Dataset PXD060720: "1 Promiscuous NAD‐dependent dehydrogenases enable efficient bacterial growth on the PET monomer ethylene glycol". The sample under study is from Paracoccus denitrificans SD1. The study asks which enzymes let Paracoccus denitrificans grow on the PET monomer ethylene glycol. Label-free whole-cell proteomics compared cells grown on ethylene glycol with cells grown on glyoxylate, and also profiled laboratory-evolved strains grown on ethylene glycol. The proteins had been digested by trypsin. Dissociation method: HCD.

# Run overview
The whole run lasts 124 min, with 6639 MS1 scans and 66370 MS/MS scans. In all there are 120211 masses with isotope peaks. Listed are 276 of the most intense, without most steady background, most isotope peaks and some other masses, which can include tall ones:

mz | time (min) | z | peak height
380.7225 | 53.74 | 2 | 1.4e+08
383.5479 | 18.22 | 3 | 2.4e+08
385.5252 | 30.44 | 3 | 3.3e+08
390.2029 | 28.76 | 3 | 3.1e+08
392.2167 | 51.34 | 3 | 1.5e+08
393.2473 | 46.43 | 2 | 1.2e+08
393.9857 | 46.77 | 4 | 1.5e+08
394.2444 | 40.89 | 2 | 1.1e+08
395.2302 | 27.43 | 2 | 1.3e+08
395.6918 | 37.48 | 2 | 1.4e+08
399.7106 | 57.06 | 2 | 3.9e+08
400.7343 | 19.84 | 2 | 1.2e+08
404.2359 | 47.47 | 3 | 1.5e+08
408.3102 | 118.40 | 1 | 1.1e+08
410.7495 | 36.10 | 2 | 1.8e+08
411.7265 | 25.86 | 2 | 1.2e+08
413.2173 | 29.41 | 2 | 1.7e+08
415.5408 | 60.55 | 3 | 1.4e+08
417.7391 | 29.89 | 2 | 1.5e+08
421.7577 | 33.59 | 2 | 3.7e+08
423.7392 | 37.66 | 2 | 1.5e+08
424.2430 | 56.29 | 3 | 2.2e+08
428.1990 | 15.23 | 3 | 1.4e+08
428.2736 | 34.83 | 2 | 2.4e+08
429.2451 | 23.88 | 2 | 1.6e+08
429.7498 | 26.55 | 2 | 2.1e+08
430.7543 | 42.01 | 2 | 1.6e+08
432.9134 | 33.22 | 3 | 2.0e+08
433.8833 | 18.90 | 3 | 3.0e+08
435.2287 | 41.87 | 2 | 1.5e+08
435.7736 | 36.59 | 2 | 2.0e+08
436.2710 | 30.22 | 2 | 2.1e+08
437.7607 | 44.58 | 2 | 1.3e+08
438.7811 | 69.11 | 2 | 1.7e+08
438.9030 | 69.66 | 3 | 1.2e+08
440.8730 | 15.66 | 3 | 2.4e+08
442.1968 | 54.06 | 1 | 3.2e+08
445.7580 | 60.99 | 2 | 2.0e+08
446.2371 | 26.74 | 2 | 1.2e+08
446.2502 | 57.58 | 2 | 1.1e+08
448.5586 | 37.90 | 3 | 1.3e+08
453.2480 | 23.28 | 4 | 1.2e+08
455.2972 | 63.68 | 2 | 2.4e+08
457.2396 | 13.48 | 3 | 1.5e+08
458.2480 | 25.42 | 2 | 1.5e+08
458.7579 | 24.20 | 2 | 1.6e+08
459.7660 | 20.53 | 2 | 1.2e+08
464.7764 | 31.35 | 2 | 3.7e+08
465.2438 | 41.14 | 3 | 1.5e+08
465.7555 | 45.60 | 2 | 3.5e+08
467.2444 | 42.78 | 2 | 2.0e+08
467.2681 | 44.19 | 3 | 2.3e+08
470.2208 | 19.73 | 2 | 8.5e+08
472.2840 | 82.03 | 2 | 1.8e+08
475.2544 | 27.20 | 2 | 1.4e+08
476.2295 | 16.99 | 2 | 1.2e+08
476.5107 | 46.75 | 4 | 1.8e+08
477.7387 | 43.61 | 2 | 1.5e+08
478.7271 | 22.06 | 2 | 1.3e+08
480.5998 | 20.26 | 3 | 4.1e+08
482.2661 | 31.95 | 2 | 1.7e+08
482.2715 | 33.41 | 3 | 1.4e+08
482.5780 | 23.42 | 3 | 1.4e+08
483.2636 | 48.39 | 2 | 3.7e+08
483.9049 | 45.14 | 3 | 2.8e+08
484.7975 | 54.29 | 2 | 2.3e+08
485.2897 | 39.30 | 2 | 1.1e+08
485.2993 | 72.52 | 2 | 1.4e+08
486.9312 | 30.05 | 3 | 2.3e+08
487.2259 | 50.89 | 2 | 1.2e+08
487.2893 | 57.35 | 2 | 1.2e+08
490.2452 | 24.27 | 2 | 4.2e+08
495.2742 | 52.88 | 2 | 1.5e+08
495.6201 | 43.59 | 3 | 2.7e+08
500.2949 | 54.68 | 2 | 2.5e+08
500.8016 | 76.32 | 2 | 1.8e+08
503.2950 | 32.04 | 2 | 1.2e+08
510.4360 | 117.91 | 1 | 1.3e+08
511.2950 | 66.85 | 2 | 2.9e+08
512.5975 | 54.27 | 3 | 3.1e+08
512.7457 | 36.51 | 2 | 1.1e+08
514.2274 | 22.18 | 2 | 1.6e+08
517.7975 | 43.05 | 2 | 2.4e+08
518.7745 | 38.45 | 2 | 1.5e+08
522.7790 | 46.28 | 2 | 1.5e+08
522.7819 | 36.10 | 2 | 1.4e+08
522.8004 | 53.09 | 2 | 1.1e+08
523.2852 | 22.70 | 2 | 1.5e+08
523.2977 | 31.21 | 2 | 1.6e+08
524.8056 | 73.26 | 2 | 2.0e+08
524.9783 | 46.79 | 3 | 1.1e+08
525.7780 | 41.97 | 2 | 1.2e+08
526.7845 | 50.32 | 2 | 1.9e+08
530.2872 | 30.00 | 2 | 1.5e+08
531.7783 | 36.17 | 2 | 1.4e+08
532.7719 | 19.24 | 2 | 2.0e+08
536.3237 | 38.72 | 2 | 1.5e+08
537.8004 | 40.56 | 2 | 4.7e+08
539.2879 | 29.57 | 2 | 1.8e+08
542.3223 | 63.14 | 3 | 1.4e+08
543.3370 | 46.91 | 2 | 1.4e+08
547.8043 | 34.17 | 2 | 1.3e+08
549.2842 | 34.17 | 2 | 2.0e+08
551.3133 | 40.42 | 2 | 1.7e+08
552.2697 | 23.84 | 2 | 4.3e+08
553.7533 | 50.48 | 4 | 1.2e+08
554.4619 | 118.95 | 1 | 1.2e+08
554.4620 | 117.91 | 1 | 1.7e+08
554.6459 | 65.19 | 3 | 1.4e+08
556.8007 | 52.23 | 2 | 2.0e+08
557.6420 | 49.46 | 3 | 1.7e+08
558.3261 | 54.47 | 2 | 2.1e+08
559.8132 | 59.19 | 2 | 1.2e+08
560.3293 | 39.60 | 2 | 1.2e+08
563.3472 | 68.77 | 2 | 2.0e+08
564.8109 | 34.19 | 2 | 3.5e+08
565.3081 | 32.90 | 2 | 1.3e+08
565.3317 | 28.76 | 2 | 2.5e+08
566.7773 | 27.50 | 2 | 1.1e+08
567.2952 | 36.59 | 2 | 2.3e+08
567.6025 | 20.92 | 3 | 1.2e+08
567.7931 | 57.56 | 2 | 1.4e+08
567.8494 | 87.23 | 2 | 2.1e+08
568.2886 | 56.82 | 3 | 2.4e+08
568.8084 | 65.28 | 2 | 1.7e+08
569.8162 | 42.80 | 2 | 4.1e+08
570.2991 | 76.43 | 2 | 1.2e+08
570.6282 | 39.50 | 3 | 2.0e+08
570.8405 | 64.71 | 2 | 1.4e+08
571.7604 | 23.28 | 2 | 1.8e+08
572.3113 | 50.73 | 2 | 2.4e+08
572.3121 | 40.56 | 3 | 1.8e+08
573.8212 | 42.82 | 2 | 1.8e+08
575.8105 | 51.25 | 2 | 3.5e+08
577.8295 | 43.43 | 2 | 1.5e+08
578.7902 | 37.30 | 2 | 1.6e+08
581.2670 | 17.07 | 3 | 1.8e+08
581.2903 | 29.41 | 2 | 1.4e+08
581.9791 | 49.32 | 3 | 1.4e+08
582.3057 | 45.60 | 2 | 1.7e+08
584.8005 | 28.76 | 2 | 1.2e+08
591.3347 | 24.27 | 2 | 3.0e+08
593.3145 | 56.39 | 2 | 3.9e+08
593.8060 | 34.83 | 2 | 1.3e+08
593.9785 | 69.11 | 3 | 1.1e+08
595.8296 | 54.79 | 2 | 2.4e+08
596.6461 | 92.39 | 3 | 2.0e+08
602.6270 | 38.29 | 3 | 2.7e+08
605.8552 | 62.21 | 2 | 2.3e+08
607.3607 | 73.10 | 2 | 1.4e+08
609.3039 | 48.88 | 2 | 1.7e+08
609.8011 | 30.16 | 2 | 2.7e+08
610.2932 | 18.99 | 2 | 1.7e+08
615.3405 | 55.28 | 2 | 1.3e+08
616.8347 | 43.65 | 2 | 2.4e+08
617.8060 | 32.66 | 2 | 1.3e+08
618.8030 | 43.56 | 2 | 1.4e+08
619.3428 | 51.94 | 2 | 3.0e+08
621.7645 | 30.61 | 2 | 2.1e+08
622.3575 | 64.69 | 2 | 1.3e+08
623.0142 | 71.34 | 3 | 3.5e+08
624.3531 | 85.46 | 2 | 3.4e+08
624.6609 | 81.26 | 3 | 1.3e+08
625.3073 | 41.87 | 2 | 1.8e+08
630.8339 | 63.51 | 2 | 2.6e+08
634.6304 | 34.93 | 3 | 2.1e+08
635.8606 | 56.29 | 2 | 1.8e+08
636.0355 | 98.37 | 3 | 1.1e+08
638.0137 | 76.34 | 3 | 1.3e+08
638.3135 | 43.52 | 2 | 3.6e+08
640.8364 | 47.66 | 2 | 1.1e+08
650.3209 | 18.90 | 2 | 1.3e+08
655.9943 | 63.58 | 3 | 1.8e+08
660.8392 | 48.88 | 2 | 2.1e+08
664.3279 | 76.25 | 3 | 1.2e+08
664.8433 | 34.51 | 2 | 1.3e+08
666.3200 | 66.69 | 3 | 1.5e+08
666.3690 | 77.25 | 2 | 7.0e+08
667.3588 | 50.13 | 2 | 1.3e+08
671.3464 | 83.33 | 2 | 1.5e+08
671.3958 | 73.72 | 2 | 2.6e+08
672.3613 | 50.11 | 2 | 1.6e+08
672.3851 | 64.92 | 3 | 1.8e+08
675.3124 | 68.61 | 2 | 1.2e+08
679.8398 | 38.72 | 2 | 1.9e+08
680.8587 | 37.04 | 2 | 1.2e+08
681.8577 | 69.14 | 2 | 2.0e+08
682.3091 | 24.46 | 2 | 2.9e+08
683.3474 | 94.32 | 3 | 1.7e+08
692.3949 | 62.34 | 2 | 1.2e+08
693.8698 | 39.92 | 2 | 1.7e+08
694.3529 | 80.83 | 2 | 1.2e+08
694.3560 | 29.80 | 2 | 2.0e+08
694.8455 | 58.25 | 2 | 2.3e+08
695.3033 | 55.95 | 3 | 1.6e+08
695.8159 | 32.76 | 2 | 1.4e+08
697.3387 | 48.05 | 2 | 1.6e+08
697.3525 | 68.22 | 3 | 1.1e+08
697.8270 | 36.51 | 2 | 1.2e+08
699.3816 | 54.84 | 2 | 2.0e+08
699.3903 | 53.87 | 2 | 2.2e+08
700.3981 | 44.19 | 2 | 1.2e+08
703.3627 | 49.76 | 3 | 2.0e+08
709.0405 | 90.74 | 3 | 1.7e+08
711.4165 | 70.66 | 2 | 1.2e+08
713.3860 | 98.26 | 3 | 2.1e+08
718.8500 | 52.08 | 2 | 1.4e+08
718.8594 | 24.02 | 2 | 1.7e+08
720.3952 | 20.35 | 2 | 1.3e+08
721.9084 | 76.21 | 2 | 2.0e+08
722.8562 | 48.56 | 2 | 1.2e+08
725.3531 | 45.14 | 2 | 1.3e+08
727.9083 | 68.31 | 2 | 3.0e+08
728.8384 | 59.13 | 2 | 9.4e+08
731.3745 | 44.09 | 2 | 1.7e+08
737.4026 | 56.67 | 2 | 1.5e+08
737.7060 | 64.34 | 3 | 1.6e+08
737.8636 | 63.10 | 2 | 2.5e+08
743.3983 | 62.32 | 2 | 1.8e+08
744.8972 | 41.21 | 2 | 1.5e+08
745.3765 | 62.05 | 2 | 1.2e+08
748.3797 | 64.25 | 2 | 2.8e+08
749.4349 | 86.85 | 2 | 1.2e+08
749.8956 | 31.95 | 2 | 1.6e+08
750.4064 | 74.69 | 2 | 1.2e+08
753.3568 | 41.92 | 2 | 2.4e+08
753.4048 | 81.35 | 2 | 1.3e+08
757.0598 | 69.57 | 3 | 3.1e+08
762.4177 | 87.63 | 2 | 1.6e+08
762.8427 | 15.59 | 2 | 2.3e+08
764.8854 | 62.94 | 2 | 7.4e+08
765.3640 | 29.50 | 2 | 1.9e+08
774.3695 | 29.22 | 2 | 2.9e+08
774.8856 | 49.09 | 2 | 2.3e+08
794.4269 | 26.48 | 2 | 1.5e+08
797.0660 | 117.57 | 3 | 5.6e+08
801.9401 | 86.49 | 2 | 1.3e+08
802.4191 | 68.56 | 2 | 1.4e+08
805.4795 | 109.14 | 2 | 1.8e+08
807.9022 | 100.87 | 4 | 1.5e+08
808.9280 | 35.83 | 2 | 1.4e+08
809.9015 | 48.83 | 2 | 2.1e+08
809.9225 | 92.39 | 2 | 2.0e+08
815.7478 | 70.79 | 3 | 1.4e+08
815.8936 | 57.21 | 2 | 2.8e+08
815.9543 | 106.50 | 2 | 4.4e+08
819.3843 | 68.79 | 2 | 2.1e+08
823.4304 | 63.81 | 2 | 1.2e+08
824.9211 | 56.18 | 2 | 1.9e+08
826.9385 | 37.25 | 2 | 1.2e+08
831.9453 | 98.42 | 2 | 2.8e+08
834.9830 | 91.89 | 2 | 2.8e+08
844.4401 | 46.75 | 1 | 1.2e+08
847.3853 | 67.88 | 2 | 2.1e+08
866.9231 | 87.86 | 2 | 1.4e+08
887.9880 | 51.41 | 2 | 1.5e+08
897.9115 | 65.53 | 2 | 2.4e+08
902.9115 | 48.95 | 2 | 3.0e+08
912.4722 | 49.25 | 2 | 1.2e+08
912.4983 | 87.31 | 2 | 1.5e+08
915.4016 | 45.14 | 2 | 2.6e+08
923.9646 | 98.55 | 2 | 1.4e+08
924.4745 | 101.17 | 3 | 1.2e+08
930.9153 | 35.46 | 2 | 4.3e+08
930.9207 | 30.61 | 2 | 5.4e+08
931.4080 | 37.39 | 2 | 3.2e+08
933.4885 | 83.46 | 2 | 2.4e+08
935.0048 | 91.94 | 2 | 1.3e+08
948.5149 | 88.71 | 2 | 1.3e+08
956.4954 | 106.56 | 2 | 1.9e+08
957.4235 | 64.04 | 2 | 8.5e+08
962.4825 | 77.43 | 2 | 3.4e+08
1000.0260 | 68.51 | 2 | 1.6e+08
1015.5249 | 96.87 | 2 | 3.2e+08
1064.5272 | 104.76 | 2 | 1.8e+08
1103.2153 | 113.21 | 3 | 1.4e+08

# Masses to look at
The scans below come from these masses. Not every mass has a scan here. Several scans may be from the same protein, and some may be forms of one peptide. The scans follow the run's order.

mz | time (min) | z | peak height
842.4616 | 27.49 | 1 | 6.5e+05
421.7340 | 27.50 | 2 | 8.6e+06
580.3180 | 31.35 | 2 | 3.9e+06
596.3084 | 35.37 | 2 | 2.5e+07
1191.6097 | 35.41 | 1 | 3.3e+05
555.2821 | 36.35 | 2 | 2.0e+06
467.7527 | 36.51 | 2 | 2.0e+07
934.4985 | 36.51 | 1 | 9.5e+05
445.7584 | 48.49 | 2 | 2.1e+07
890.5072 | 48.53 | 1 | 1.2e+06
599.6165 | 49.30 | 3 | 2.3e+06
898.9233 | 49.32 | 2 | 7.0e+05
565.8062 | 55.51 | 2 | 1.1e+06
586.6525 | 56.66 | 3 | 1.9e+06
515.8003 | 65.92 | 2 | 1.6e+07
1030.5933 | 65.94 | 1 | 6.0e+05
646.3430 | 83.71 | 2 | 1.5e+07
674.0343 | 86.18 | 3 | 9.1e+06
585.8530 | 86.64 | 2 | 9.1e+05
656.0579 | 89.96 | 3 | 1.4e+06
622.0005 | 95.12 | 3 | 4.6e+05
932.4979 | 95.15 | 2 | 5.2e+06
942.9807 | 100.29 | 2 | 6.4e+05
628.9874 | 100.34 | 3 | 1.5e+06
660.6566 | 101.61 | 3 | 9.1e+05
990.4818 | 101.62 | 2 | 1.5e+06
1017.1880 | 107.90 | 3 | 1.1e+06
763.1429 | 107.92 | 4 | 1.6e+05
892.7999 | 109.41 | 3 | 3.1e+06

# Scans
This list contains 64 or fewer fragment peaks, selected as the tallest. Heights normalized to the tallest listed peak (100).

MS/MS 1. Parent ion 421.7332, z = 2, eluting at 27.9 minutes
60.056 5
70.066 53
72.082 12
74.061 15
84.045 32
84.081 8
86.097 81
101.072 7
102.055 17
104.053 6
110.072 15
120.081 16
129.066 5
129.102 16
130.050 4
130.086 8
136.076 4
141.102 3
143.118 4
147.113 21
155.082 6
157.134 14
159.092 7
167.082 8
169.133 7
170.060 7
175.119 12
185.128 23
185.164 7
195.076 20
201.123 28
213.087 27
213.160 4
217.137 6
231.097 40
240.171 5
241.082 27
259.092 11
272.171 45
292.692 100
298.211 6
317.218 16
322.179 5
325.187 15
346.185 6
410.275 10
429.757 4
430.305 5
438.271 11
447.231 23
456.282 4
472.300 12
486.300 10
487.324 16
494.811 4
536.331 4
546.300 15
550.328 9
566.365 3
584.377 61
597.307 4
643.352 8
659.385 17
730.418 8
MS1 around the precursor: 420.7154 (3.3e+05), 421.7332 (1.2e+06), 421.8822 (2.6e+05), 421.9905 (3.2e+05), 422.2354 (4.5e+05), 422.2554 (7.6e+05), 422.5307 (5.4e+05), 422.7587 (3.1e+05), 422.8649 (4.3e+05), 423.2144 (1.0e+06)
Plausible peptides:
1. EEPGLGIK	almost certain, 99%
From: Protease FtsH subunit HflC (Pden_3671, A1B894)
Matched peaks:
imm P 70.07
imm E-H2O 84.05
imm K-NH3 84.08
imm L/I 86.10
a1 102.06
y1-H2O 129.10
y1-NH3 130.09
y1 147.11
int(PG) 155.08
a2 231.10
b2-H2O 241.08
b2 259.09
y6++ 292.69
y3 317.22
int(PGLG) 325.19
y4 430.31
int(PGLGI) 438.27
y5 487.32
y6 584.38
Likely co-fragmented peptide: IALVTGGGR/2 at m/z 422.26, with y1 175.12, b2 185.13, b3 298.21, y4 346.19, y5 447.23, y6 546.30, y7 659.39, y8 730.42

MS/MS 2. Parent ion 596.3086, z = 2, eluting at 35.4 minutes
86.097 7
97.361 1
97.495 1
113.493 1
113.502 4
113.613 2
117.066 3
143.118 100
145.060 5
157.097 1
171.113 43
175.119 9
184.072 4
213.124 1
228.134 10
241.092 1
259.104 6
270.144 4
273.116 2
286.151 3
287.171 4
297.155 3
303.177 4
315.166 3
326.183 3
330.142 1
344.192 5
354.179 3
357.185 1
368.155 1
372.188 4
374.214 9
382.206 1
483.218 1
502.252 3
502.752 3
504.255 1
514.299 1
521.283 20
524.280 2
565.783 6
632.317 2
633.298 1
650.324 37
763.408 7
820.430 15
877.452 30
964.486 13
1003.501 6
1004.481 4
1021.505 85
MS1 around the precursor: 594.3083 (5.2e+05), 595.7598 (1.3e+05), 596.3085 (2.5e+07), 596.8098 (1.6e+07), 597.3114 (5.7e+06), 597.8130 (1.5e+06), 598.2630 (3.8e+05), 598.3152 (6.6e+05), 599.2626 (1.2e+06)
Plausible peptides:
1. AVGSGGIEFAQR	almost certain, 99%
From: Protease FtsH subunit HflC (Pden_3671, A1B894)
Matched peaks:
imm L/I 86.10
int(GS-CO) 117.07
a2 143.12
int(GS) 145.06
int(VG) 157.10
b2 171.11
y1 175.12
b3 228.13
int(GSGG) 259.10
y2-NH3 286.15
a4 287.17
b4-H2O 297.16
y2 303.18
b4 315.17
a5 344.19
b5-H2O 354.18
y3-NH3 357.19
b5 372.19
y3 374.21
y6++ 382.21
y10-H2O++ 502.25
y10-H2O++ M+1 502.75
y4-NH3 504.26
y4 521.28
b7-H2O 524.28
y5-H2O 632.32
y5-NH3 633.30
y5 650.32
y6 763.41
y7 820.43
y8 877.45
y9 964.49
y10-H2O 1003.50
y10-NH3 1004.48
y10 1021.51

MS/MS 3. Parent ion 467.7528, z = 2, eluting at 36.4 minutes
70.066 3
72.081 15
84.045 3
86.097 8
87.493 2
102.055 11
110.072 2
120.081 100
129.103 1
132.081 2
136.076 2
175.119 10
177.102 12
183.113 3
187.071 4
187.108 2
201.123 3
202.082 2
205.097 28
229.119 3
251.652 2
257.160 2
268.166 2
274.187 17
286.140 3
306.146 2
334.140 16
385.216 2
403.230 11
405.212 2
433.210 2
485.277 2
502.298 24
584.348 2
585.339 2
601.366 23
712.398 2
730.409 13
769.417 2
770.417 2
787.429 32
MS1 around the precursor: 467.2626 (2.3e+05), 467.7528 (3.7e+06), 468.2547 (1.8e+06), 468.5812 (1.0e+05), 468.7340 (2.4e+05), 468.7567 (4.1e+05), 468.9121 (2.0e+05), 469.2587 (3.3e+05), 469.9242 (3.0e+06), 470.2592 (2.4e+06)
Plausible peptides:
1. FGEVVEVR	almost certain, 99%
From: Protease FtsH subunit HflC (Pden_3671, A1B894)
Matched peaks:
imm V 72.08
imm E-H2O 84.05
imm E 102.06
imm F 120.08
y1 175.12
a2 177.10
int(GE) 187.07
int(EV-CO) 201.12
b2 205.10
int(EV) 229.12
y4++ 251.65
y2-NH3 257.16
y2 274.19
int(GEV) 286.14
a3 306.15
b3 334.14
y3-H2O 385.22
y3 403.23
a4 405.21
b4 433.21
y4 502.30
y5 601.37
y6-H2O 712.40
y6 730.41
y7-H2O 769.42
y7 787.43

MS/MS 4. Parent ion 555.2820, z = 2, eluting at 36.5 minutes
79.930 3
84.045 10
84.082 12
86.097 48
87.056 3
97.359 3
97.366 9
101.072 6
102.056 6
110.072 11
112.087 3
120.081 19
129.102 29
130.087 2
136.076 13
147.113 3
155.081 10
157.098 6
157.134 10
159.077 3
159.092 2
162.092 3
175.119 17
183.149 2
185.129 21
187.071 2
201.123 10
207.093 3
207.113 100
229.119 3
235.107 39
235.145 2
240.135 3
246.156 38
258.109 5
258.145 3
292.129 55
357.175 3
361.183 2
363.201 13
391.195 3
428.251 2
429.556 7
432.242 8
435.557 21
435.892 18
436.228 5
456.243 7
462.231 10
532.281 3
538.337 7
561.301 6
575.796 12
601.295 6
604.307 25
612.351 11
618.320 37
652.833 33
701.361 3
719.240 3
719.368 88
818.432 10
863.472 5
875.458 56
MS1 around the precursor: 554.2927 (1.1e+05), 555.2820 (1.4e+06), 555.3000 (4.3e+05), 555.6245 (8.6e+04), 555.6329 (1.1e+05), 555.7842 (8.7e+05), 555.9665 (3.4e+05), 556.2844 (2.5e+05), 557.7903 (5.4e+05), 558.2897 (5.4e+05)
Plausible peptides:
1. SFGVTGVTDAR	almost certain, 99%
From: KpsF/GutQ family protein (Pden_2608, A1B5A1)
Matched peaks:
imm R-NH3 112.09
imm F 120.08
int(GV-CO) 129.10
int(GV) 157.10
int(TG) 159.08
y1 175.12
int(DA) 187.07
int(VT) 201.12
a2 207.11
b2 235.11
int(GVT-H2O) 240.14
y2 246.16
int(GVT) 258.15
b3 292.13
y3 361.18
a4 363.20
b4 391.20
y4 462.23
y5 561.30
y6-NH3 601.30
y6 618.32
y7-H2O 701.36
y7 719.37
y8 818.43
y9 875.46

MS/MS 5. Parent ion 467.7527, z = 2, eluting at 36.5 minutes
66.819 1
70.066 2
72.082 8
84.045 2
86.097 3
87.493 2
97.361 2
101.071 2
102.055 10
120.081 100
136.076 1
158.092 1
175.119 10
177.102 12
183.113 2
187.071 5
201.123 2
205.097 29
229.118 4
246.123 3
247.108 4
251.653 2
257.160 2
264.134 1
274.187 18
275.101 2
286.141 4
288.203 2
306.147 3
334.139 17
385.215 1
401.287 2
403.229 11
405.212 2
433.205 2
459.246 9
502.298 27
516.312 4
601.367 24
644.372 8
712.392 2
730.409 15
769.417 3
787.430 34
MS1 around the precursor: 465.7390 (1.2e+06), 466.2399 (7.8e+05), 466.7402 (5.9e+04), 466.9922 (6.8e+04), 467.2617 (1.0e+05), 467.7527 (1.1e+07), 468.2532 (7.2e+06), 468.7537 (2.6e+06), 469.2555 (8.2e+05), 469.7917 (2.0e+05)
Same precursor as scan 3 and at about the same time. Shared peaks include that scan's y1, y2, y3, y4, y4++, y5, y6 and y7.
Plausible peptides:
1. FGEVVEVR	almost certain, 99%
From: Protease FtsH subunit HflC (Pden_3671, A1B894)
Matched peaks:
imm V 72.08
imm E-H2O 84.05
imm E 102.06
imm F 120.08
y1-NH3 158.09
y1 175.12
a2 177.10
int(GE) 187.07
int(EV-CO) 201.12
b2 205.10
int(EV) 229.12
y4++ 251.65
y2-NH3 257.16
y2 274.19
int(GEV) 286.14
a3 306.15
b3 334.14
y3-H2O 385.22
y3 403.23
a4 405.21
b4 433.21
y4 502.30
y5 601.37
y6-H2O 712.39
y6 730.41
y7-H2O 769.42
y7 787.43

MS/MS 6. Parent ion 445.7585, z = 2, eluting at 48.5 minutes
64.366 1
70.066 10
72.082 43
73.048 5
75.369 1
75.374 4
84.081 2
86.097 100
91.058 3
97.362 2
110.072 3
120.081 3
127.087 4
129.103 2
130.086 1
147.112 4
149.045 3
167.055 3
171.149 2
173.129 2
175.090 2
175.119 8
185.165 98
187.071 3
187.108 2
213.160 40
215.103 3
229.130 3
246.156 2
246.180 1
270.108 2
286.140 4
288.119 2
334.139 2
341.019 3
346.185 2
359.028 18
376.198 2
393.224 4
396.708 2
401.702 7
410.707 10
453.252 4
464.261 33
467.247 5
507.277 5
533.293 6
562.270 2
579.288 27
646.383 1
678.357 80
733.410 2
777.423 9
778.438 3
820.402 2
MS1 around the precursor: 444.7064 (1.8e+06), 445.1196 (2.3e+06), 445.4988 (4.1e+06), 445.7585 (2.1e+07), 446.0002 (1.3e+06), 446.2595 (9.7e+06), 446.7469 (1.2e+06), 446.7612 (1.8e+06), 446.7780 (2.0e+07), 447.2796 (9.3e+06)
Plausible peptides:
1. LVVDAFAR	almost certain, 99%
From: Protease FtsH subunit HflC (Pden_3671, A1B894)
Matched peaks:
imm V 72.08
imm L/I 86.10
imm F 120.08
y1 175.12
a2 185.17
int(DA) 187.07
int(VD-CO) 187.11
b2 213.16
int(VD) 215.10
y2-NH3 229.13
y2 246.16
int(VDA) 286.14
int(DAF) 334.14
y3-NH3 376.20
y3 393.22
y4 464.26
y5 579.29
y6 678.36
y7 777.42

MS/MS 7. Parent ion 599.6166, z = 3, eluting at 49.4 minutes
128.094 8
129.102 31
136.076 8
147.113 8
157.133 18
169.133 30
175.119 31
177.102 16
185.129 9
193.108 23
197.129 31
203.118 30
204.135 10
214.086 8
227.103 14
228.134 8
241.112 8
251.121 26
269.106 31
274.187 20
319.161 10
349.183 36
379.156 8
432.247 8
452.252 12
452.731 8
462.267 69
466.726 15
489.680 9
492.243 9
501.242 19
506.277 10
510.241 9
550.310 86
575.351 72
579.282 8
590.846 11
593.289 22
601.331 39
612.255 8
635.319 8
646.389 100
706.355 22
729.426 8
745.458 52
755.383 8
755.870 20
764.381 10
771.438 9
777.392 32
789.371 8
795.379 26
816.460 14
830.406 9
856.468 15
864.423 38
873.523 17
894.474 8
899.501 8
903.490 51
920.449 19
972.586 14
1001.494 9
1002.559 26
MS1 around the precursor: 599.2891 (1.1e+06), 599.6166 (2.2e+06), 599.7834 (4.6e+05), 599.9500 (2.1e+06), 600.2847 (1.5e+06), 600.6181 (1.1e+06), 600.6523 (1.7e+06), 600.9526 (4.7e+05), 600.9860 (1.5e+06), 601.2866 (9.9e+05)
Plausible peptides:
1. HMQGLLDHSAAEVMTR picked at isotope +1	highly likely, 90%
From: KpsF/GutQ family protein (Pden_2608, A1B5A1)
Matched peaks:
y1 175.12
a2 241.11
b2 269.11
b3-H2O 379.16
b8++ 466.73
y9-H2O++ 492.24
y9++ 501.24
y4 506.28
b9++ 510.24
precursor-H2O+++ 593.29
y5 635.32
y6 706.36
y14-H2O++ 755.38
y14-NH3++ 755.87
y14++ 764.38
y7 777.39
b7 795.38
y8 864.42

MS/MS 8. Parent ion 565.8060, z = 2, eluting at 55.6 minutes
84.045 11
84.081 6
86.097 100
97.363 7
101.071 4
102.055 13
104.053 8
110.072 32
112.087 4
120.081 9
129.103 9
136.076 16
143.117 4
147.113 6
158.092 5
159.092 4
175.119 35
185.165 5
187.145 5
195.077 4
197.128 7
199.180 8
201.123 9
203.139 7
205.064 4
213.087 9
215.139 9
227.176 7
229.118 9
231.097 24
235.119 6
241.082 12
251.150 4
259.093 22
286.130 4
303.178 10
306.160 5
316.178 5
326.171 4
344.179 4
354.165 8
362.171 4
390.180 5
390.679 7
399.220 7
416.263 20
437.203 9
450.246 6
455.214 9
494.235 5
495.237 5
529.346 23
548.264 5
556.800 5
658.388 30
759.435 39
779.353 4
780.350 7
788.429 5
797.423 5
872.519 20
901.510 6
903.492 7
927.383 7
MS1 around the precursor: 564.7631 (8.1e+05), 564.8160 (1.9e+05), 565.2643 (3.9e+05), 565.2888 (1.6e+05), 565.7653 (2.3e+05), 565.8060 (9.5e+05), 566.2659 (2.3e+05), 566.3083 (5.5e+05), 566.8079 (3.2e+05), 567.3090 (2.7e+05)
Plausible peptides:
1. EELTEILQR	almost certain, 99%
From: CBS domain containing protein (Pden_0317, A1AYT7)
Matched peaks:
imm E-H2O 84.05
imm L/I 86.10
imm Q 101.07
a1 102.06
imm R-NH3 112.09
y1-NH3 158.09
y1 175.12
int(LT-CO) 187.15
int(LT-H2O) 197.13
int(IL-CO) 199.18
int(LT) 215.14
int(IL) 227.18
a2 231.10
b2-H2O 241.08
b2 259.09
y2 303.18
a3 344.18
b3-H2O 354.17
y3 416.26
b4-H2O 455.21
y4 529.35
precursor-H2O++ 556.80
y5 658.39
y6 759.44
y7 872.52

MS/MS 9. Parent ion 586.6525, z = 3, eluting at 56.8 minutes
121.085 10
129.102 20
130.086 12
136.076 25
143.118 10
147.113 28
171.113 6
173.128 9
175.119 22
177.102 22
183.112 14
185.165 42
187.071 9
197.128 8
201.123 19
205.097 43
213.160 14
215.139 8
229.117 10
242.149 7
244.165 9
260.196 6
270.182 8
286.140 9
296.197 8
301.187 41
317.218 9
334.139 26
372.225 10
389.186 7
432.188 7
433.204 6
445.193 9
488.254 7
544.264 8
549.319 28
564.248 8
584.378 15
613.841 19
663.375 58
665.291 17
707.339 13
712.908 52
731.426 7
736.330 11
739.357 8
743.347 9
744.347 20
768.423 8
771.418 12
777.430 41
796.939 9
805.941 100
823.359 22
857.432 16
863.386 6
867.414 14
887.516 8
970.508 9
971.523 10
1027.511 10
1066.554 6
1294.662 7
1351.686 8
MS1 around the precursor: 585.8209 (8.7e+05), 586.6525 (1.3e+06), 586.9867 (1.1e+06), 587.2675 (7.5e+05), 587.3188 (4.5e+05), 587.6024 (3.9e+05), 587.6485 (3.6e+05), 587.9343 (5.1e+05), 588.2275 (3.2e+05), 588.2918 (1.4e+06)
Relative to scan 3, the neutral mass is about 823.44 Da heavier. Recurring here: scan 3's b2, b3 and b4. Shifted by that mass, divided by the ion's charge: scan 3's y4++ to 663.38 (y12++ here).
Plausible peptides:
1. FGEVVEVREEPGLGIK	almost certain, 99%
From: Protease FtsH subunit HflC (Pden_3671, A1B894)
Matched peaks:
y1-H2O 129.10
y1-NH3 130.09
int(GL-CO) 143.12
y1 147.11
int(GL) 171.11
a2 177.10
int(GE) 187.07
b2 205.10
int(EV) 229.12
y5++ 244.17
y2 260.20
int(GEV) 286.14
y3 317.22
b3 334.14
b4 433.20
y10++ 549.32
y6 584.38
y11++ 613.84
y12++ 663.38
y13++ 712.91
y14-H2O++ 768.42
y14++ 777.43
y15-H2O++ 796.94
y15++ 805.94
b9-H2O 1027.51
Likely co-fragmented peptide: VTDEVVYMSATEEMR/3 at m/z 587.27, with y1 175.12, b2 201.12, b4 445.19, b5 544.26, y4 564.25, y5 665.29, y6 736.33, y7 823.36

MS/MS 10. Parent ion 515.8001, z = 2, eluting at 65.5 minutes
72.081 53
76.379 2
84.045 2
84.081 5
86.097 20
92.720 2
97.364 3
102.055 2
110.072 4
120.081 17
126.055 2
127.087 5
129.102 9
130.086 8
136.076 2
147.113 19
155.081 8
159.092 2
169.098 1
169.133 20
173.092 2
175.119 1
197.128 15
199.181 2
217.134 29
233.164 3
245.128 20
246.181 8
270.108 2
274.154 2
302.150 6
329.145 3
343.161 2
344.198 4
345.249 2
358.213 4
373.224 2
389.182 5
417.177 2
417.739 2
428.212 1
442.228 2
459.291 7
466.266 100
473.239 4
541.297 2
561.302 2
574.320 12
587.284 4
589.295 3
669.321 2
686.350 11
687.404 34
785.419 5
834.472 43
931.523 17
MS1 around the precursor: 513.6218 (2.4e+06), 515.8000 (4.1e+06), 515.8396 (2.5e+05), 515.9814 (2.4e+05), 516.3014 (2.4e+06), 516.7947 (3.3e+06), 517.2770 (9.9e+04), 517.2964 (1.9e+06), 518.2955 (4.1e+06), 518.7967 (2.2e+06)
Plausible peptides:
1. VPFLDNVVK	almost certain, 99%
From: Protease FtsH subunit HflC (Pden_3671, A1B894)
Matched peaks:
imm V 72.08
imm K-NH3 84.08
imm L/I 86.10
imm F 120.08
y1-H2O 129.10
y1-NH3 130.09
y1 147.11
a2 169.13
b2 197.13
int(PF-CO) 217.13
int(PF) 245.13
y2 246.18
int(DNV) 329.15
int(LDN) 343.16
b3 344.20
y3 345.25
int(PFL) 358.21
y7++ 417.74
int(DNVV) 428.21
int(LDNV) 442.23
y4 459.29
y8++ 466.27
int(PFLD) 473.24
y5 574.32
int(PFLDN) 587.28
b6-NH3 669.32
b6 686.35
y6 687.40
b7 785.42
y7 834.47
y8 931.52

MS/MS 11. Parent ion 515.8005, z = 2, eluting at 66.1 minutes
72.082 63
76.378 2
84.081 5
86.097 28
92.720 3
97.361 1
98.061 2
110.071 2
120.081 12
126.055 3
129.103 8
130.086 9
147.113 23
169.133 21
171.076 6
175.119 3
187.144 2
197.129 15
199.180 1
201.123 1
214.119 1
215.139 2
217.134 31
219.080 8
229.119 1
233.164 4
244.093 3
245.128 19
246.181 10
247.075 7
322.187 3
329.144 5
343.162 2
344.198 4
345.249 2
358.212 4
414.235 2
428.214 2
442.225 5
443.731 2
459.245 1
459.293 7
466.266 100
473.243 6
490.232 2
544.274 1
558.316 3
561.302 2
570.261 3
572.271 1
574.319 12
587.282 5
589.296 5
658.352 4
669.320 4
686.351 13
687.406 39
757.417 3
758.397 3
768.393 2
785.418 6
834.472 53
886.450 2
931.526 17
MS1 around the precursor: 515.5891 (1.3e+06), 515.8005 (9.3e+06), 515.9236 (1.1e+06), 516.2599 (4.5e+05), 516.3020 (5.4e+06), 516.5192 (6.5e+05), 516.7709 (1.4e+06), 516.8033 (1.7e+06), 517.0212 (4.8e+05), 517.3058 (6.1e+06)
Same precursor as scan 10. Shared peaks include that scan's y2, y3, y4, y5, y6, y7, y8 and y8++.
Plausible peptides:
1. VPFLDNVVK	almost certain, 99%
From: Protease FtsH subunit HflC (Pden_3671, A1B894)
Matched peaks:
imm V 72.08
imm K-NH3 84.08
imm L/I 86.10
imm F 120.08
y1-H2O 129.10
y1-NH3 130.09
y1 147.11
a2 169.13
b2 197.13
int(LD-CO) 201.12
int(NV) 214.12
int(PF-CO) 217.13
int(LD) 229.12
int(PF) 245.13
y2 246.18
int(DNV) 329.14
int(LDN) 343.16
b3 344.20
y3 345.25
int(PFL) 358.21
int(DNVV) 428.21
y4 459.29
y8++ 466.27
int(PFLD) 473.24
int(FLDN) 490.23
y5 574.32
int(PFLDN) 587.28
a6 658.35
b6-NH3 669.32
b6 686.35
y6 687.41
b7-NH3 768.39
b7 785.42
y7 834.47
y8 931.53

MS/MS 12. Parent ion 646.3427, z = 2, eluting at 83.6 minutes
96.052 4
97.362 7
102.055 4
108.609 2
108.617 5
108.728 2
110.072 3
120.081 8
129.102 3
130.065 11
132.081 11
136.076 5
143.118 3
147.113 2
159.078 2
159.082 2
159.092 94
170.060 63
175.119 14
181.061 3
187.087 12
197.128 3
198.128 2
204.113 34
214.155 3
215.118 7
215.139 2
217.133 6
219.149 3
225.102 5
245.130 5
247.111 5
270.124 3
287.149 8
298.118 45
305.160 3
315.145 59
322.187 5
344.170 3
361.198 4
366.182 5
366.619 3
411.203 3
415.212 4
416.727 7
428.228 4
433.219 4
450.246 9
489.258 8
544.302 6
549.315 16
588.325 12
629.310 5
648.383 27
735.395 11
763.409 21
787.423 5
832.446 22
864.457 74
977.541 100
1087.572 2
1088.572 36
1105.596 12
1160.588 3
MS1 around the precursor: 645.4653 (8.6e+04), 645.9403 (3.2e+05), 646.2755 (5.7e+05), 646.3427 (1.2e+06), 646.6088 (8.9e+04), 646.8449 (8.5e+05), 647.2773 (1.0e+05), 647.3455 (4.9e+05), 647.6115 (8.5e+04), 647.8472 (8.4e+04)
Plausible peptides:
1. WQITDVVQFR	almost certain, 99%
From: Protease FtsH subunit HflC (Pden_3671, A1B894)
Matched peaks:
imm F 120.08
imm W 159.09
y1 175.12
int(IT-H2O) 197.13
int(IT) 215.14
a2 287.15
b2-NH3 298.12
y2-NH3 305.16
b2 315.15
y2 322.19
b3-NH3 411.20
b3 428.23
y3-NH3 433.22
y3 450.25
y9-H2O++ 544.30
y4 549.32
y5 648.38
y6 763.41
y7 864.46
y8 977.54
y9-NH3 1088.57
y9 1105.60

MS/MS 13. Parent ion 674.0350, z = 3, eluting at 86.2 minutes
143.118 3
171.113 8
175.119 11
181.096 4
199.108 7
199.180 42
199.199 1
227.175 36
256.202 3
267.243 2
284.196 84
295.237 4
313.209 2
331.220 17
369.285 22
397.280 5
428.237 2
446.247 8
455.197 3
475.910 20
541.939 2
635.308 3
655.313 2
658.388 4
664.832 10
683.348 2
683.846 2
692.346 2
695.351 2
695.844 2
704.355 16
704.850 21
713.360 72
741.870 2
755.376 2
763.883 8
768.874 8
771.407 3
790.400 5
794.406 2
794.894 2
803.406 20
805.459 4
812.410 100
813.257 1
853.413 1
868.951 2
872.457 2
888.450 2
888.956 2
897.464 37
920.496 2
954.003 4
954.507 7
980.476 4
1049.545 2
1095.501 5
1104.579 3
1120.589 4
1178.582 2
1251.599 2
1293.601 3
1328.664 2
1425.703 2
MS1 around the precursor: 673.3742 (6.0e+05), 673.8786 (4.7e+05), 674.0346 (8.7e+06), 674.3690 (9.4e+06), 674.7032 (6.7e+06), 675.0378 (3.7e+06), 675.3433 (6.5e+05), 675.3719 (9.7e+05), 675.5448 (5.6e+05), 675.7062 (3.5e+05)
Plausible peptides:
1. ILGLPTPPMEVTPLDDRR	almost certain, 99%
From: Protease FtsH subunit HflC (Pden_3671, A1B894)
Matched peaks:
int(LG-CO) 143.12
int(LG) 171.11
y1 175.12
int(PT-H2O) 181.10
int(PT) 199.11
a2 199.18
b2 227.18
a3 256.20
b3 284.20
y2-H2O 313.21
y2 331.22
a4 369.29
b4 397.28
y3-H2O 428.24
y3 446.25
int(PPME) 455.20
int(PPMEVT) 655.31
y11++ 664.83
y12-H2O++ 704.36
y12-NH3++ 704.85
y12++ 713.36
y13-NH3++ 755.38
y13++ 763.88
y6 771.41
y14-H2O++ 803.41
y14++ 812.41
y15++ 868.95
y7 872.46
y16-H2O++ 888.45
y16-NH3++ 888.96
y16++ 897.46
y17++ 954.00
y8-NH3 954.51
y11 1328.66
y12 1425.70

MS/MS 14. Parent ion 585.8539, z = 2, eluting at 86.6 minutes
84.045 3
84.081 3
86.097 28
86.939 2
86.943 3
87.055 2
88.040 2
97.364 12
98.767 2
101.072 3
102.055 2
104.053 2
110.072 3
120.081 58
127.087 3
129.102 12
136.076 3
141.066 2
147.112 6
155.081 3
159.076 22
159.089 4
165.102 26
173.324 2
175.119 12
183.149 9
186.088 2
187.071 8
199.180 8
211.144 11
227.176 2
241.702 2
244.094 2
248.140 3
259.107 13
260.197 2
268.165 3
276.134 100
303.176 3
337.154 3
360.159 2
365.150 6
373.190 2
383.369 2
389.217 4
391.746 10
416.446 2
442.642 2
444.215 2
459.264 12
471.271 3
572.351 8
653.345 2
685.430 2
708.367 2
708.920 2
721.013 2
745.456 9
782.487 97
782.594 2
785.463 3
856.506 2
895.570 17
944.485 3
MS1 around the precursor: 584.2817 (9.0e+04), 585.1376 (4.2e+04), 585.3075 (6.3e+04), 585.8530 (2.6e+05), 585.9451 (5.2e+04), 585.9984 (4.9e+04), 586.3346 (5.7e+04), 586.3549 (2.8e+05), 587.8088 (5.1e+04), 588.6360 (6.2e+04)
Plausible peptides:
1. FQIPLIGVAGR	almost certain, 99%
From: KpsF/GutQ family protein (Pden_2608, A1B5A1)
Matched peaks:
imm Q-NH3 84.05
imm L/I 86.10
imm Q 101.07
imm F 120.08
y1 175.12
int(IP-CO) 183.15
int(LI-CO) 199.18
int(IP) 211.14
int(LI) 227.18
a2 248.14
b2-NH3 259.11
b2 276.13
y3 303.18
b3 389.22
y8++ 391.75
y5 459.26
y6 572.35
y7 685.43
y8 782.49
y9 895.57

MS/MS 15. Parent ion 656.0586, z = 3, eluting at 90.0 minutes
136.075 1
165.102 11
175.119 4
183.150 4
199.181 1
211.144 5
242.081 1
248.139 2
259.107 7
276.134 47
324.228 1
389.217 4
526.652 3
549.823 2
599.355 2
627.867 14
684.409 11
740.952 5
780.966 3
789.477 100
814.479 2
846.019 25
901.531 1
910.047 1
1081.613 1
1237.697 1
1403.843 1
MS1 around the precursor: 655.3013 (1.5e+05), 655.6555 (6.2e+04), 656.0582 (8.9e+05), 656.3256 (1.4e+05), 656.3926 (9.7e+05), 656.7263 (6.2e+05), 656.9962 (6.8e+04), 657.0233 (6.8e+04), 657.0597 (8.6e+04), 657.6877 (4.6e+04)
Relative to scan 14, the neutral mass is about 795.46 Da heavier. The peaks in common include scan 14's b2, b3 and y1. Moved by the same mass, divided by the ion's charge: scan 14's y8++ to 789.48 (y15++ here).
Plausible peptides:
1. FQIPLIGVAGRPQSTLLR	almost certain, 99%
From: KpsF/GutQ family protein (Pden_2608, A1B5A1)
Matched peaks:
y1 175.12
int(IP-CO) 183.15
int(IP) 211.14
a2 248.14
b2-NH3 259.11
b2 276.13
int(IPL) 324.23
b3 389.22
y15+++ 526.65
y10++ 549.82
b5 599.36
y12++ 627.87
y13++ 684.41
y14++ 740.95
y15-NH3++ 780.97
y15++ 789.48
y7 814.48
y16++ 846.02
y17-NH3++ 901.53
y17++ 910.05
y10-NH3 1081.61
y12-NH3 1237.70

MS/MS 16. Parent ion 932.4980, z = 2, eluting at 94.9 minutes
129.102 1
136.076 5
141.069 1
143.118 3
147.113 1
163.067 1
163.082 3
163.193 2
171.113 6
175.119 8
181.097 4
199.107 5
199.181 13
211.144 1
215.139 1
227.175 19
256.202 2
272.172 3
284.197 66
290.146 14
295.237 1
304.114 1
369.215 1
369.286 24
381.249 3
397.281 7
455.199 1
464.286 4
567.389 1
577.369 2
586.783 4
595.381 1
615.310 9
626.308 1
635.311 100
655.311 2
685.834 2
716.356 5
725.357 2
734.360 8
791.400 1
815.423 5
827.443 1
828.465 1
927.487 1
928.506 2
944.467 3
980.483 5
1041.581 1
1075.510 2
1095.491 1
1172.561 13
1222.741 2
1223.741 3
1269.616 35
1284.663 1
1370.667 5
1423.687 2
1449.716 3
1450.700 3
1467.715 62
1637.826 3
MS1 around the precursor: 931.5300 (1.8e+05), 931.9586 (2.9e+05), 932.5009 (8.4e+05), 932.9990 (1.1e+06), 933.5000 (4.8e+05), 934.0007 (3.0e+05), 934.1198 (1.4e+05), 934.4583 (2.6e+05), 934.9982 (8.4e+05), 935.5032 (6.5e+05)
Compared with scan 13, the neutral mass is about 156.10 Da lighter. The peaks in common include scan 13's b2, b3, b4 and y1. Shifted by that mass, divided by the ion's charge: scan 13's y3 to 290.15 (y2 here), y6 to 615.31 (y5 here), y7 to 716.36 (y6 here), y11 to 1172.56 (y10 here), y11++ to 586.78 (y10++ here).
Plausible peptides:
1. ILGLPTPPMEVTPLDDR	almost certain, 99%
From: Protease FtsH subunit HflC (Pden_3671, A1B894)
Matched peaks:
int(LG-CO) 143.12
int(LG) 171.11
y1 175.12
int(PT-H2O) 181.10
int(PT) 199.11
a2 199.18
int(LP) 211.14
b2 227.18
a3 256.20
b3 284.20
y2 290.15
int(GLPT) 369.22
a4 369.29
int(LGLP) 381.25
b4 397.28
int(PPME) 455.20
a6 567.39
b6-H2O 577.37
y10++ 586.78
b6 595.38
y5 615.31
y11-H2O++ 626.31
y11++ 635.31
int(PPMEVT) 655.31
y12++ 685.83
y6 716.36
y13-H2O++ 725.36
y13++ 734.36
y7 815.42
y8 944.47
y9 1075.51
y10 1172.56
y11 1269.62
y12 1370.67
y13-H2O 1449.72
y13-NH3 1450.70
y13 1467.72
y15 1637.83

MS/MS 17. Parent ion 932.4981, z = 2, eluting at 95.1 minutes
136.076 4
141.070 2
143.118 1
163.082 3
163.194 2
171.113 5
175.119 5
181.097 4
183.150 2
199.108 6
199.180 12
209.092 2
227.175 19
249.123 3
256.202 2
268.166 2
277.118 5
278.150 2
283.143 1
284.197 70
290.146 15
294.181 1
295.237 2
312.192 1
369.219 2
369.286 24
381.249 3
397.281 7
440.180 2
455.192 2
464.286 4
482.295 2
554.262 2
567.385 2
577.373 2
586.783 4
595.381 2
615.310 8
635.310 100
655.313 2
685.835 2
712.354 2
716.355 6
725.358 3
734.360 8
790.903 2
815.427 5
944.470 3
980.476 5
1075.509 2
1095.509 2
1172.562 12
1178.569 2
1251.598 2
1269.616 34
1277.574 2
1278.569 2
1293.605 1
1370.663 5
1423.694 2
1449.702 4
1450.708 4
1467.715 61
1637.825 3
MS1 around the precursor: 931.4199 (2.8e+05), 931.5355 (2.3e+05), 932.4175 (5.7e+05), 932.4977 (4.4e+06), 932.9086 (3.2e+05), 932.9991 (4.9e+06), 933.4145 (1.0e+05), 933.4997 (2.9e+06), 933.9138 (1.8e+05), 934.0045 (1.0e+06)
The same precursor as scan 16 and at about the same time. Shared peaks include scan 16's y10++, y11, y11++, y12, y12++, y13, y13++ and y15.
Plausible peptides:
1. ILGLPTPPMEVTPLDDR	almost certain, 99%
From: Protease FtsH subunit HflC (Pden_3671, A1B894)
Matched peaks:
int(LG-CO) 143.12
int(LG) 171.11
y1 175.12
int(PT-H2O) 181.10
int(PT) 199.11
a2 199.18
b2 227.18
a3 256.20
int(GLP) 268.17
b3 284.20
y2 290.15
int(LPT-H2O) 294.18
int(LPT) 312.19
a4 369.29
int(LGLP) 381.25
b4 397.28
int(PPME) 455.19
int(PPMEV) 554.26
a6 567.39
b6-H2O 577.37
y10++ 586.78
b6 595.38
y5 615.31
y11++ 635.31
int(PPMEVT) 655.31
y12++ 685.84
y6 716.36
y13-H2O++ 725.36
y13++ 734.36
y14++ 790.90
y7 815.43
y8 944.47
y9 1075.51
y10 1172.56
y11-H2O 1251.60
y11 1269.62
y12 1370.66
y13-H2O 1449.70
y13-H2O M+1 1450.71
y13 1467.72
y15 1637.83

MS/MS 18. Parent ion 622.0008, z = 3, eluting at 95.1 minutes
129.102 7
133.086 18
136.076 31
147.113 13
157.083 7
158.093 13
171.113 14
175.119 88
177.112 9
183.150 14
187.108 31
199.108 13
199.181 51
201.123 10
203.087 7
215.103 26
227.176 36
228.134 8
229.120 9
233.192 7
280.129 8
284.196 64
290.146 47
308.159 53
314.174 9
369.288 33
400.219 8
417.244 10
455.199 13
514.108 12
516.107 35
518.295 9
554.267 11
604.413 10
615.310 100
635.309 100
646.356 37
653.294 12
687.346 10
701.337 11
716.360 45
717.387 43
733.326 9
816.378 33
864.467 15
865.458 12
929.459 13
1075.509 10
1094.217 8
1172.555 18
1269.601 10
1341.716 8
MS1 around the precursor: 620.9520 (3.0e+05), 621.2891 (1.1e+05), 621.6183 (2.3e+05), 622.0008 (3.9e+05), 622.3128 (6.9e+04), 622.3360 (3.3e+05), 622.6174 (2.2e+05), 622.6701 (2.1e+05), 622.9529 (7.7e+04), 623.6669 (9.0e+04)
The same neutral mass as scan 16, at another charge and at about the same time. Shared peaks include that scan's y1, y2, y5, y6, y9, y10, y11 and y11++.
Plausible peptides:
1. ILGLPTPPMEVTPLDDR	almost certain, 99%
From: Protease FtsH subunit HflC (Pden_3671, A1B894)
Matched peaks:
y1-NH3 158.09
int(LG) 171.11
y1 175.12
int(PT) 199.11
a2 199.18
int(VT) 201.12
y3++ 203.09
b2 227.18
int(EV) 229.12
b3 284.20
y2 290.15
y5++ 308.16
int(PPME) 455.20
int(PPMEV) 554.27
y5 615.31
y11++ 635.31
int(PTPPME) 653.29
y6 716.36
y9 1075.51
y10 1172.56
y11 1269.60

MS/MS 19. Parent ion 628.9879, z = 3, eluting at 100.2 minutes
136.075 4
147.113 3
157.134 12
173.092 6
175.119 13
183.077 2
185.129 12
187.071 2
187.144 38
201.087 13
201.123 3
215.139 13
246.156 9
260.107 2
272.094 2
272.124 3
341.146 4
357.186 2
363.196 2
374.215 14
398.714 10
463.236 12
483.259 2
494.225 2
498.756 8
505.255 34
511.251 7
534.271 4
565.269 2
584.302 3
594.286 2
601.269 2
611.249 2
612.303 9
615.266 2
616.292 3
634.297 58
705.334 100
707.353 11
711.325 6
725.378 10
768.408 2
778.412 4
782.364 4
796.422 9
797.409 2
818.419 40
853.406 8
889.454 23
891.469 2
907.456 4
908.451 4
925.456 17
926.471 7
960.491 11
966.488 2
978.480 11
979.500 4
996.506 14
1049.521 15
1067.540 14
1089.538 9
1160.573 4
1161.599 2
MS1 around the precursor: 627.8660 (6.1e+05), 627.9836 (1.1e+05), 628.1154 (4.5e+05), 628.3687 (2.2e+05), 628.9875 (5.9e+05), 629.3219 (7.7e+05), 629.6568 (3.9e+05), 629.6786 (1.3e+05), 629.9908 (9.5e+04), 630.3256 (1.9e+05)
Plausible peptides:
1. TIGPDQLAEAALAEMQAR	almost certain, 99%
From: KpsF/GutQ family protein (Pden_2608, A1B5A1)
Matched peaks:
int(LA-CO) 157.13
int(AE-CO) 173.09
y1 175.12
int(AE-H2O) 183.08
int(LA) 185.13
a2 187.14
int(AE) 201.09
b2 215.14
y2 246.16
int(MQ) 260.11
int(AEA) 272.12
int(PDQ) 341.15
y3-NH3 357.19
y3 374.22
y4 505.26
a6 584.30
b6-H2O 594.29
b6 612.30
y5-H2O 616.29
y5 634.30
y6 705.33
b7 725.38
b8-H2O 778.41
b8 796.42
y7 818.42
y8 889.45
b9-H2O 907.46
b9 925.46
y9 960.49
b10-H2O 978.48
b10 996.51
b11-H2O 1049.52
b11 1067.54
y10 1089.54
y11 1160.57

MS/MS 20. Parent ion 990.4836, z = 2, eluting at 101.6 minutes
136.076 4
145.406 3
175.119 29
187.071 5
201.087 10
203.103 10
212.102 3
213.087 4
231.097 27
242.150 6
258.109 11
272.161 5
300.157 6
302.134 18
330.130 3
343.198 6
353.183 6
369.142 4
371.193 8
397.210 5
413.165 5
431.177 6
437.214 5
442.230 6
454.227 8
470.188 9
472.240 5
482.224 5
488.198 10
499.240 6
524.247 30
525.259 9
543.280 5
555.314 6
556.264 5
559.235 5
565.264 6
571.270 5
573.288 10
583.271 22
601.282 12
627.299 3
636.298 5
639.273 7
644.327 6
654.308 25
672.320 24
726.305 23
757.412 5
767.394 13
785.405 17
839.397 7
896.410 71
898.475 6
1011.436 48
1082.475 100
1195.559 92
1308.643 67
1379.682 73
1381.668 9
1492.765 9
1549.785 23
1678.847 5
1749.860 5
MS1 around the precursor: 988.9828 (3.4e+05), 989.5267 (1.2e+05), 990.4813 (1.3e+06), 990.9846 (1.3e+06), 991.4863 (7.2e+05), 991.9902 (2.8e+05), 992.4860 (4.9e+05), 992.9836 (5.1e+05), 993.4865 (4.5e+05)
Plausible peptides:
1. TEAEGLALLADGLSDSFDR	almost certain, 99%
From: KpsF/GutQ family protein (Pden_2608, A1B5A1)
Matched peaks:
y1 175.12
int(EG) 187.07
int(EA) 201.09
a2 203.10
b2-H2O 213.09
b2 231.10
int(GLA) 242.15
int(AEG) 258.11
int(EGL) 300.16
b3 302.13
int(EAE) 330.13
int(AEGL) 371.19
b4-H2O 413.17
b4 431.18
y3 437.21
b5-H2O 470.19
b5 488.20
y4 524.25
a6 573.29
b6-H2O 583.27
b6 601.28
y5 639.27
a7 644.33
b7-H2O 654.31
b7 672.32
y6 726.31
a8 757.41
b8-H2O 767.39
b8 785.41
y7 839.40
y8 896.41
y9 1011.44
y10 1082.48
y11 1195.56
y12 1308.64
y13 1379.68
y14 1492.77
y15 1549.79
y17 1749.86

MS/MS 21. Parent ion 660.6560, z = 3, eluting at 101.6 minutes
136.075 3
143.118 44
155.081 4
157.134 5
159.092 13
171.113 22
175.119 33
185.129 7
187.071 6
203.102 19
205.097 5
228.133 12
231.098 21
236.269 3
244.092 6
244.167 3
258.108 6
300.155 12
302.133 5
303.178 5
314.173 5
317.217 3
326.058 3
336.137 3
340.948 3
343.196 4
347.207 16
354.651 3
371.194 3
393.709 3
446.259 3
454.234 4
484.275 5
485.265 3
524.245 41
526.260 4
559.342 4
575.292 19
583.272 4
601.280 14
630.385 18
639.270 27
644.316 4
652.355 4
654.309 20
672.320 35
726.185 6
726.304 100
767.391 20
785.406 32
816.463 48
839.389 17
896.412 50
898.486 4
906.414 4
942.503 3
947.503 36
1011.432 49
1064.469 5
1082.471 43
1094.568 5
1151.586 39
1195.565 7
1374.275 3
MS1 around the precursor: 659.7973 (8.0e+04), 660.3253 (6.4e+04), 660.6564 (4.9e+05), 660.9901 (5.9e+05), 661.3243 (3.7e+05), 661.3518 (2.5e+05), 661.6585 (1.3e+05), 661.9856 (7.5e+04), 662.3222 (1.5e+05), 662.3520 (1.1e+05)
Same neutral mass as scan 20, in a different charge state and at about the same time. Shared peaks include scan 20's y4, y5, y6, y7, y8, y9, y10 and y11.
Plausible peptides:
1. TEAEGLALLADGLSDSFDR	almost certain, 99%
From: KpsF/GutQ family protein (Pden_2608, A1B5A1)
Matched peaks:
int(LA-CO) 157.13
y1 175.12
int(LA) 185.13
int(EG) 187.07
a2 203.10
b2 231.10
int(ADG) 244.09
int(AEG) 258.11
int(EGL) 300.16
b3 302.13
y6-H2O++ 354.65
int(AEGL) 371.19
y4 524.25
b6-H2O 583.27
b6 601.28
y5 639.27
b7-H2O 654.31
b7 672.32
y6 726.30
b8-H2O 767.39
b8 785.41
y7 839.39
y8 896.41
b9 898.49
y9 1011.43
y10-H2O 1064.47
y10 1082.47
y11 1195.57
Likely co-fragmented peptide: GIGFMWALEAVK/2 at m/z 661.35, with b2 171.11, b3 228.13, y3 317.22, y4 446.26, y5 559.34, y6 630.39, y7 816.46, y8 947.50, y9 1094.57, y10 1151.59

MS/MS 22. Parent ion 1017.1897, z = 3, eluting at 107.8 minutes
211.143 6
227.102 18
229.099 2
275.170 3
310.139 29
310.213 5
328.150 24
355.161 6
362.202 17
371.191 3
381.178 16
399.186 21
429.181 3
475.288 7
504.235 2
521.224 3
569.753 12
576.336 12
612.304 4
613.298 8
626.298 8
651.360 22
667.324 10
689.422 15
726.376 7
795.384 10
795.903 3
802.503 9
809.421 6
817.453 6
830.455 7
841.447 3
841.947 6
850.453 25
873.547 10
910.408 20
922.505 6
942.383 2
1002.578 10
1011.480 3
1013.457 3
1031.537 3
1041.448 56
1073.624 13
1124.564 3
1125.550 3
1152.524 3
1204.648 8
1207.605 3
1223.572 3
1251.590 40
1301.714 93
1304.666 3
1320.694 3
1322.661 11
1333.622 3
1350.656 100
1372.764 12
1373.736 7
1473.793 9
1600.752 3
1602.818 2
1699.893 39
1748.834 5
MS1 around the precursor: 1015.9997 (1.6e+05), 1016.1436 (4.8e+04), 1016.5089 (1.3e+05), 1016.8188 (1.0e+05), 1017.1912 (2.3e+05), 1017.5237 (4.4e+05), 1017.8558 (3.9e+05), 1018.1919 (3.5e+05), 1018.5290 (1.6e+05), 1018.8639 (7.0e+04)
Plausible peptides:
1. VADLMHQDMPLVPETAPMAEALLTISQK	highly likely, 90%
From: KpsF/GutQ family protein (Pden_2608, A1B5A1)
Matched peaks:
int(PL) 211.14
int(PE) 227.10
int(MP) 229.10
y2 275.17
int(PET-H2O) 310.14
int(PLV) 310.21
int(PET) 328.15
y3 362.20
int(PETA) 399.19
int(PMAE) 429.18
y4 475.29
b9++ 521.22
b10++ 569.75
y5 576.34
int(PMAEAL) 613.30
b11++ 626.30
y12++ 651.36
b6 667.32
y6 689.42
b7 795.38
y7 802.50
y16-H2O++ 841.45
y16-NH3++ 841.95
y16++ 850.45
y8 873.55
b8 910.41
y9 1002.58
a9 1013.46
b9 1041.45
y10 1073.62
y11 1204.65
b11 1251.59
y12 1301.71
a12 1322.66
b12-NH3 1333.62
b12 1350.66
y13 1372.76
y14 1473.79
y15 1602.82
y16 1699.89
b16 1748.83

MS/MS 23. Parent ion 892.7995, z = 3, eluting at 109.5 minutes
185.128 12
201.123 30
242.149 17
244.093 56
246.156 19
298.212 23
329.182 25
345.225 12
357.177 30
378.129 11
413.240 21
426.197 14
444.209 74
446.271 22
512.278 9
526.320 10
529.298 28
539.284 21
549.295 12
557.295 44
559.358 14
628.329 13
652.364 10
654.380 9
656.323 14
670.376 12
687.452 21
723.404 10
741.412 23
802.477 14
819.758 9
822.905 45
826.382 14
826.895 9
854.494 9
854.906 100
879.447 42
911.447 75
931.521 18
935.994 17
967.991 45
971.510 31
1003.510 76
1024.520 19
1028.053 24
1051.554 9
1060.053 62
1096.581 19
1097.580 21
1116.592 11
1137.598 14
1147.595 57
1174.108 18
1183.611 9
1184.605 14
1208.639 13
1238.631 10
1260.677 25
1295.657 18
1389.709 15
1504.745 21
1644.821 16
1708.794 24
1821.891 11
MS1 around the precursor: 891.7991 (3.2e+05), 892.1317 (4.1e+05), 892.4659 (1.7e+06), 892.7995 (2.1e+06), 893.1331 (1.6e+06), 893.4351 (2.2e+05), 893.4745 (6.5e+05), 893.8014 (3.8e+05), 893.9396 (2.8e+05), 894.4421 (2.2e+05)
Plausible peptides: not identified
Several fragments fit a peptide of similar m/z: LGAEADVIVSITSSFSPLLM(ox)NEHVK/3 at m/z 891.80, with b3 242.15, b7 656.32, y9 1096.58, y10 1183.61, y13 1504.75

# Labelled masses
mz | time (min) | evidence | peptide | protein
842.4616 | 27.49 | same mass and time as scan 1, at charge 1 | EEPGLGIK | Protease FtsH subunit HflC (A1B894)
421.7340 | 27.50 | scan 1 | EEPGLGIK | Protease FtsH subunit HflC (A1B894)
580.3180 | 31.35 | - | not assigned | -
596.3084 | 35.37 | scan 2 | AVGSGGIEFAQR | Protease FtsH subunit HflC (A1B894)
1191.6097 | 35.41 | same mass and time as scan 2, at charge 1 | AVGSGGIEFAQR | Protease FtsH subunit HflC (A1B894)
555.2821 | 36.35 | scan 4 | SFGVTGVTDAR | KpsF/GutQ family protein (A1B5A1)
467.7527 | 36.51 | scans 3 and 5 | FGEVVEVR | Protease FtsH subunit HflC (A1B894)
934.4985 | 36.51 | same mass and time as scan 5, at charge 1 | FGEVVEVR | Protease FtsH subunit HflC (A1B894)
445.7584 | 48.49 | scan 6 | LVVDAFAR | Protease FtsH subunit HflC (A1B894)
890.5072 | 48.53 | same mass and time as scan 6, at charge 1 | LVVDAFAR | Protease FtsH subunit HflC (A1B894)
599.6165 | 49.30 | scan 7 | HMQGLLDHSAAEVMTR picked at isotope +1 | KpsF/GutQ family protein (A1B5A1)
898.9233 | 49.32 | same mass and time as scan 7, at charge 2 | HMQGLLDHSAAEVMTR picked at isotope +1 | KpsF/GutQ family protein (A1B5A1)
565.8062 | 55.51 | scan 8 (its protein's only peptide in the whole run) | EELTEILQR | CBS domain containing protein (A1AYT7) (rests on one peptide)
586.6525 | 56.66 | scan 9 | FGEVVEVREEPGLGIK | Protease FtsH subunit HflC (A1B894)
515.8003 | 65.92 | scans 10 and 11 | VPFLDNVVK | Protease FtsH subunit HflC (A1B894)
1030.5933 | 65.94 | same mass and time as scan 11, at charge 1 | VPFLDNVVK | Protease FtsH subunit HflC (A1B894)
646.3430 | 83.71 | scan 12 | WQITDVVQFR | Protease FtsH subunit HflC (A1B894)
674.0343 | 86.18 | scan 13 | ILGLPTPPMEVTPLDDRR | Protease FtsH subunit HflC (A1B894)
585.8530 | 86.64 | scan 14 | FQIPLIGVAGR | KpsF/GutQ family protein (A1B5A1)
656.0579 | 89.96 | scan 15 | FQIPLIGVAGRPQSTLLR | KpsF/GutQ family protein (A1B5A1)
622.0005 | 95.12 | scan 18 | ILGLPTPPMEVTPLDDR | Protease FtsH subunit HflC (A1B894)
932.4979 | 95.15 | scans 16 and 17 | ILGLPTPPMEVTPLDDR | Protease FtsH subunit HflC (A1B894)
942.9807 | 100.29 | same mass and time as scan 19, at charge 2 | TIGPDQLAEAALAEMQAR | KpsF/GutQ family protein (A1B5A1)
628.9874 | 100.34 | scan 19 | TIGPDQLAEAALAEMQAR | KpsF/GutQ family protein (A1B5A1)
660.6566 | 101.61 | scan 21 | TEAEGLALLADGLSDSFDR | KpsF/GutQ family protein (A1B5A1)
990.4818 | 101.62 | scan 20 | TEAEGLALLADGLSDSFDR | KpsF/GutQ family protein (A1B5A1)
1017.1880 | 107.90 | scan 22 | VADLMHQDMPLVPETAPMAEALLTISQK | KpsF/GutQ family protein (A1B5A1)
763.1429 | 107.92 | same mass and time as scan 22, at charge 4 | VADLMHQDMPLVPETAPMAEALLTISQK | KpsF/GutQ family protein (A1B5A1)
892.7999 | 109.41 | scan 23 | not assigned | -

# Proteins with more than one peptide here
- Scans 1, 2, 3, 5, 6, 9, 10, 11, 12, 13, 16, 17 and 18: 9 peptides of Protease FtsH subunit HflC (Pden_3671, A1B894). These scans cover residues 38-62, 67-102 and 104-115 of its 369 residues.
- Scans 4, 7, 14, 15, 19, 20, 21 and 22: 7 peptides of KpsF/GutQ family protein (Pden_2608, A1B5A1). These scans cover residues 14-32, 114-131, 197-235, 250-265 and 269-286 of its 315 residues.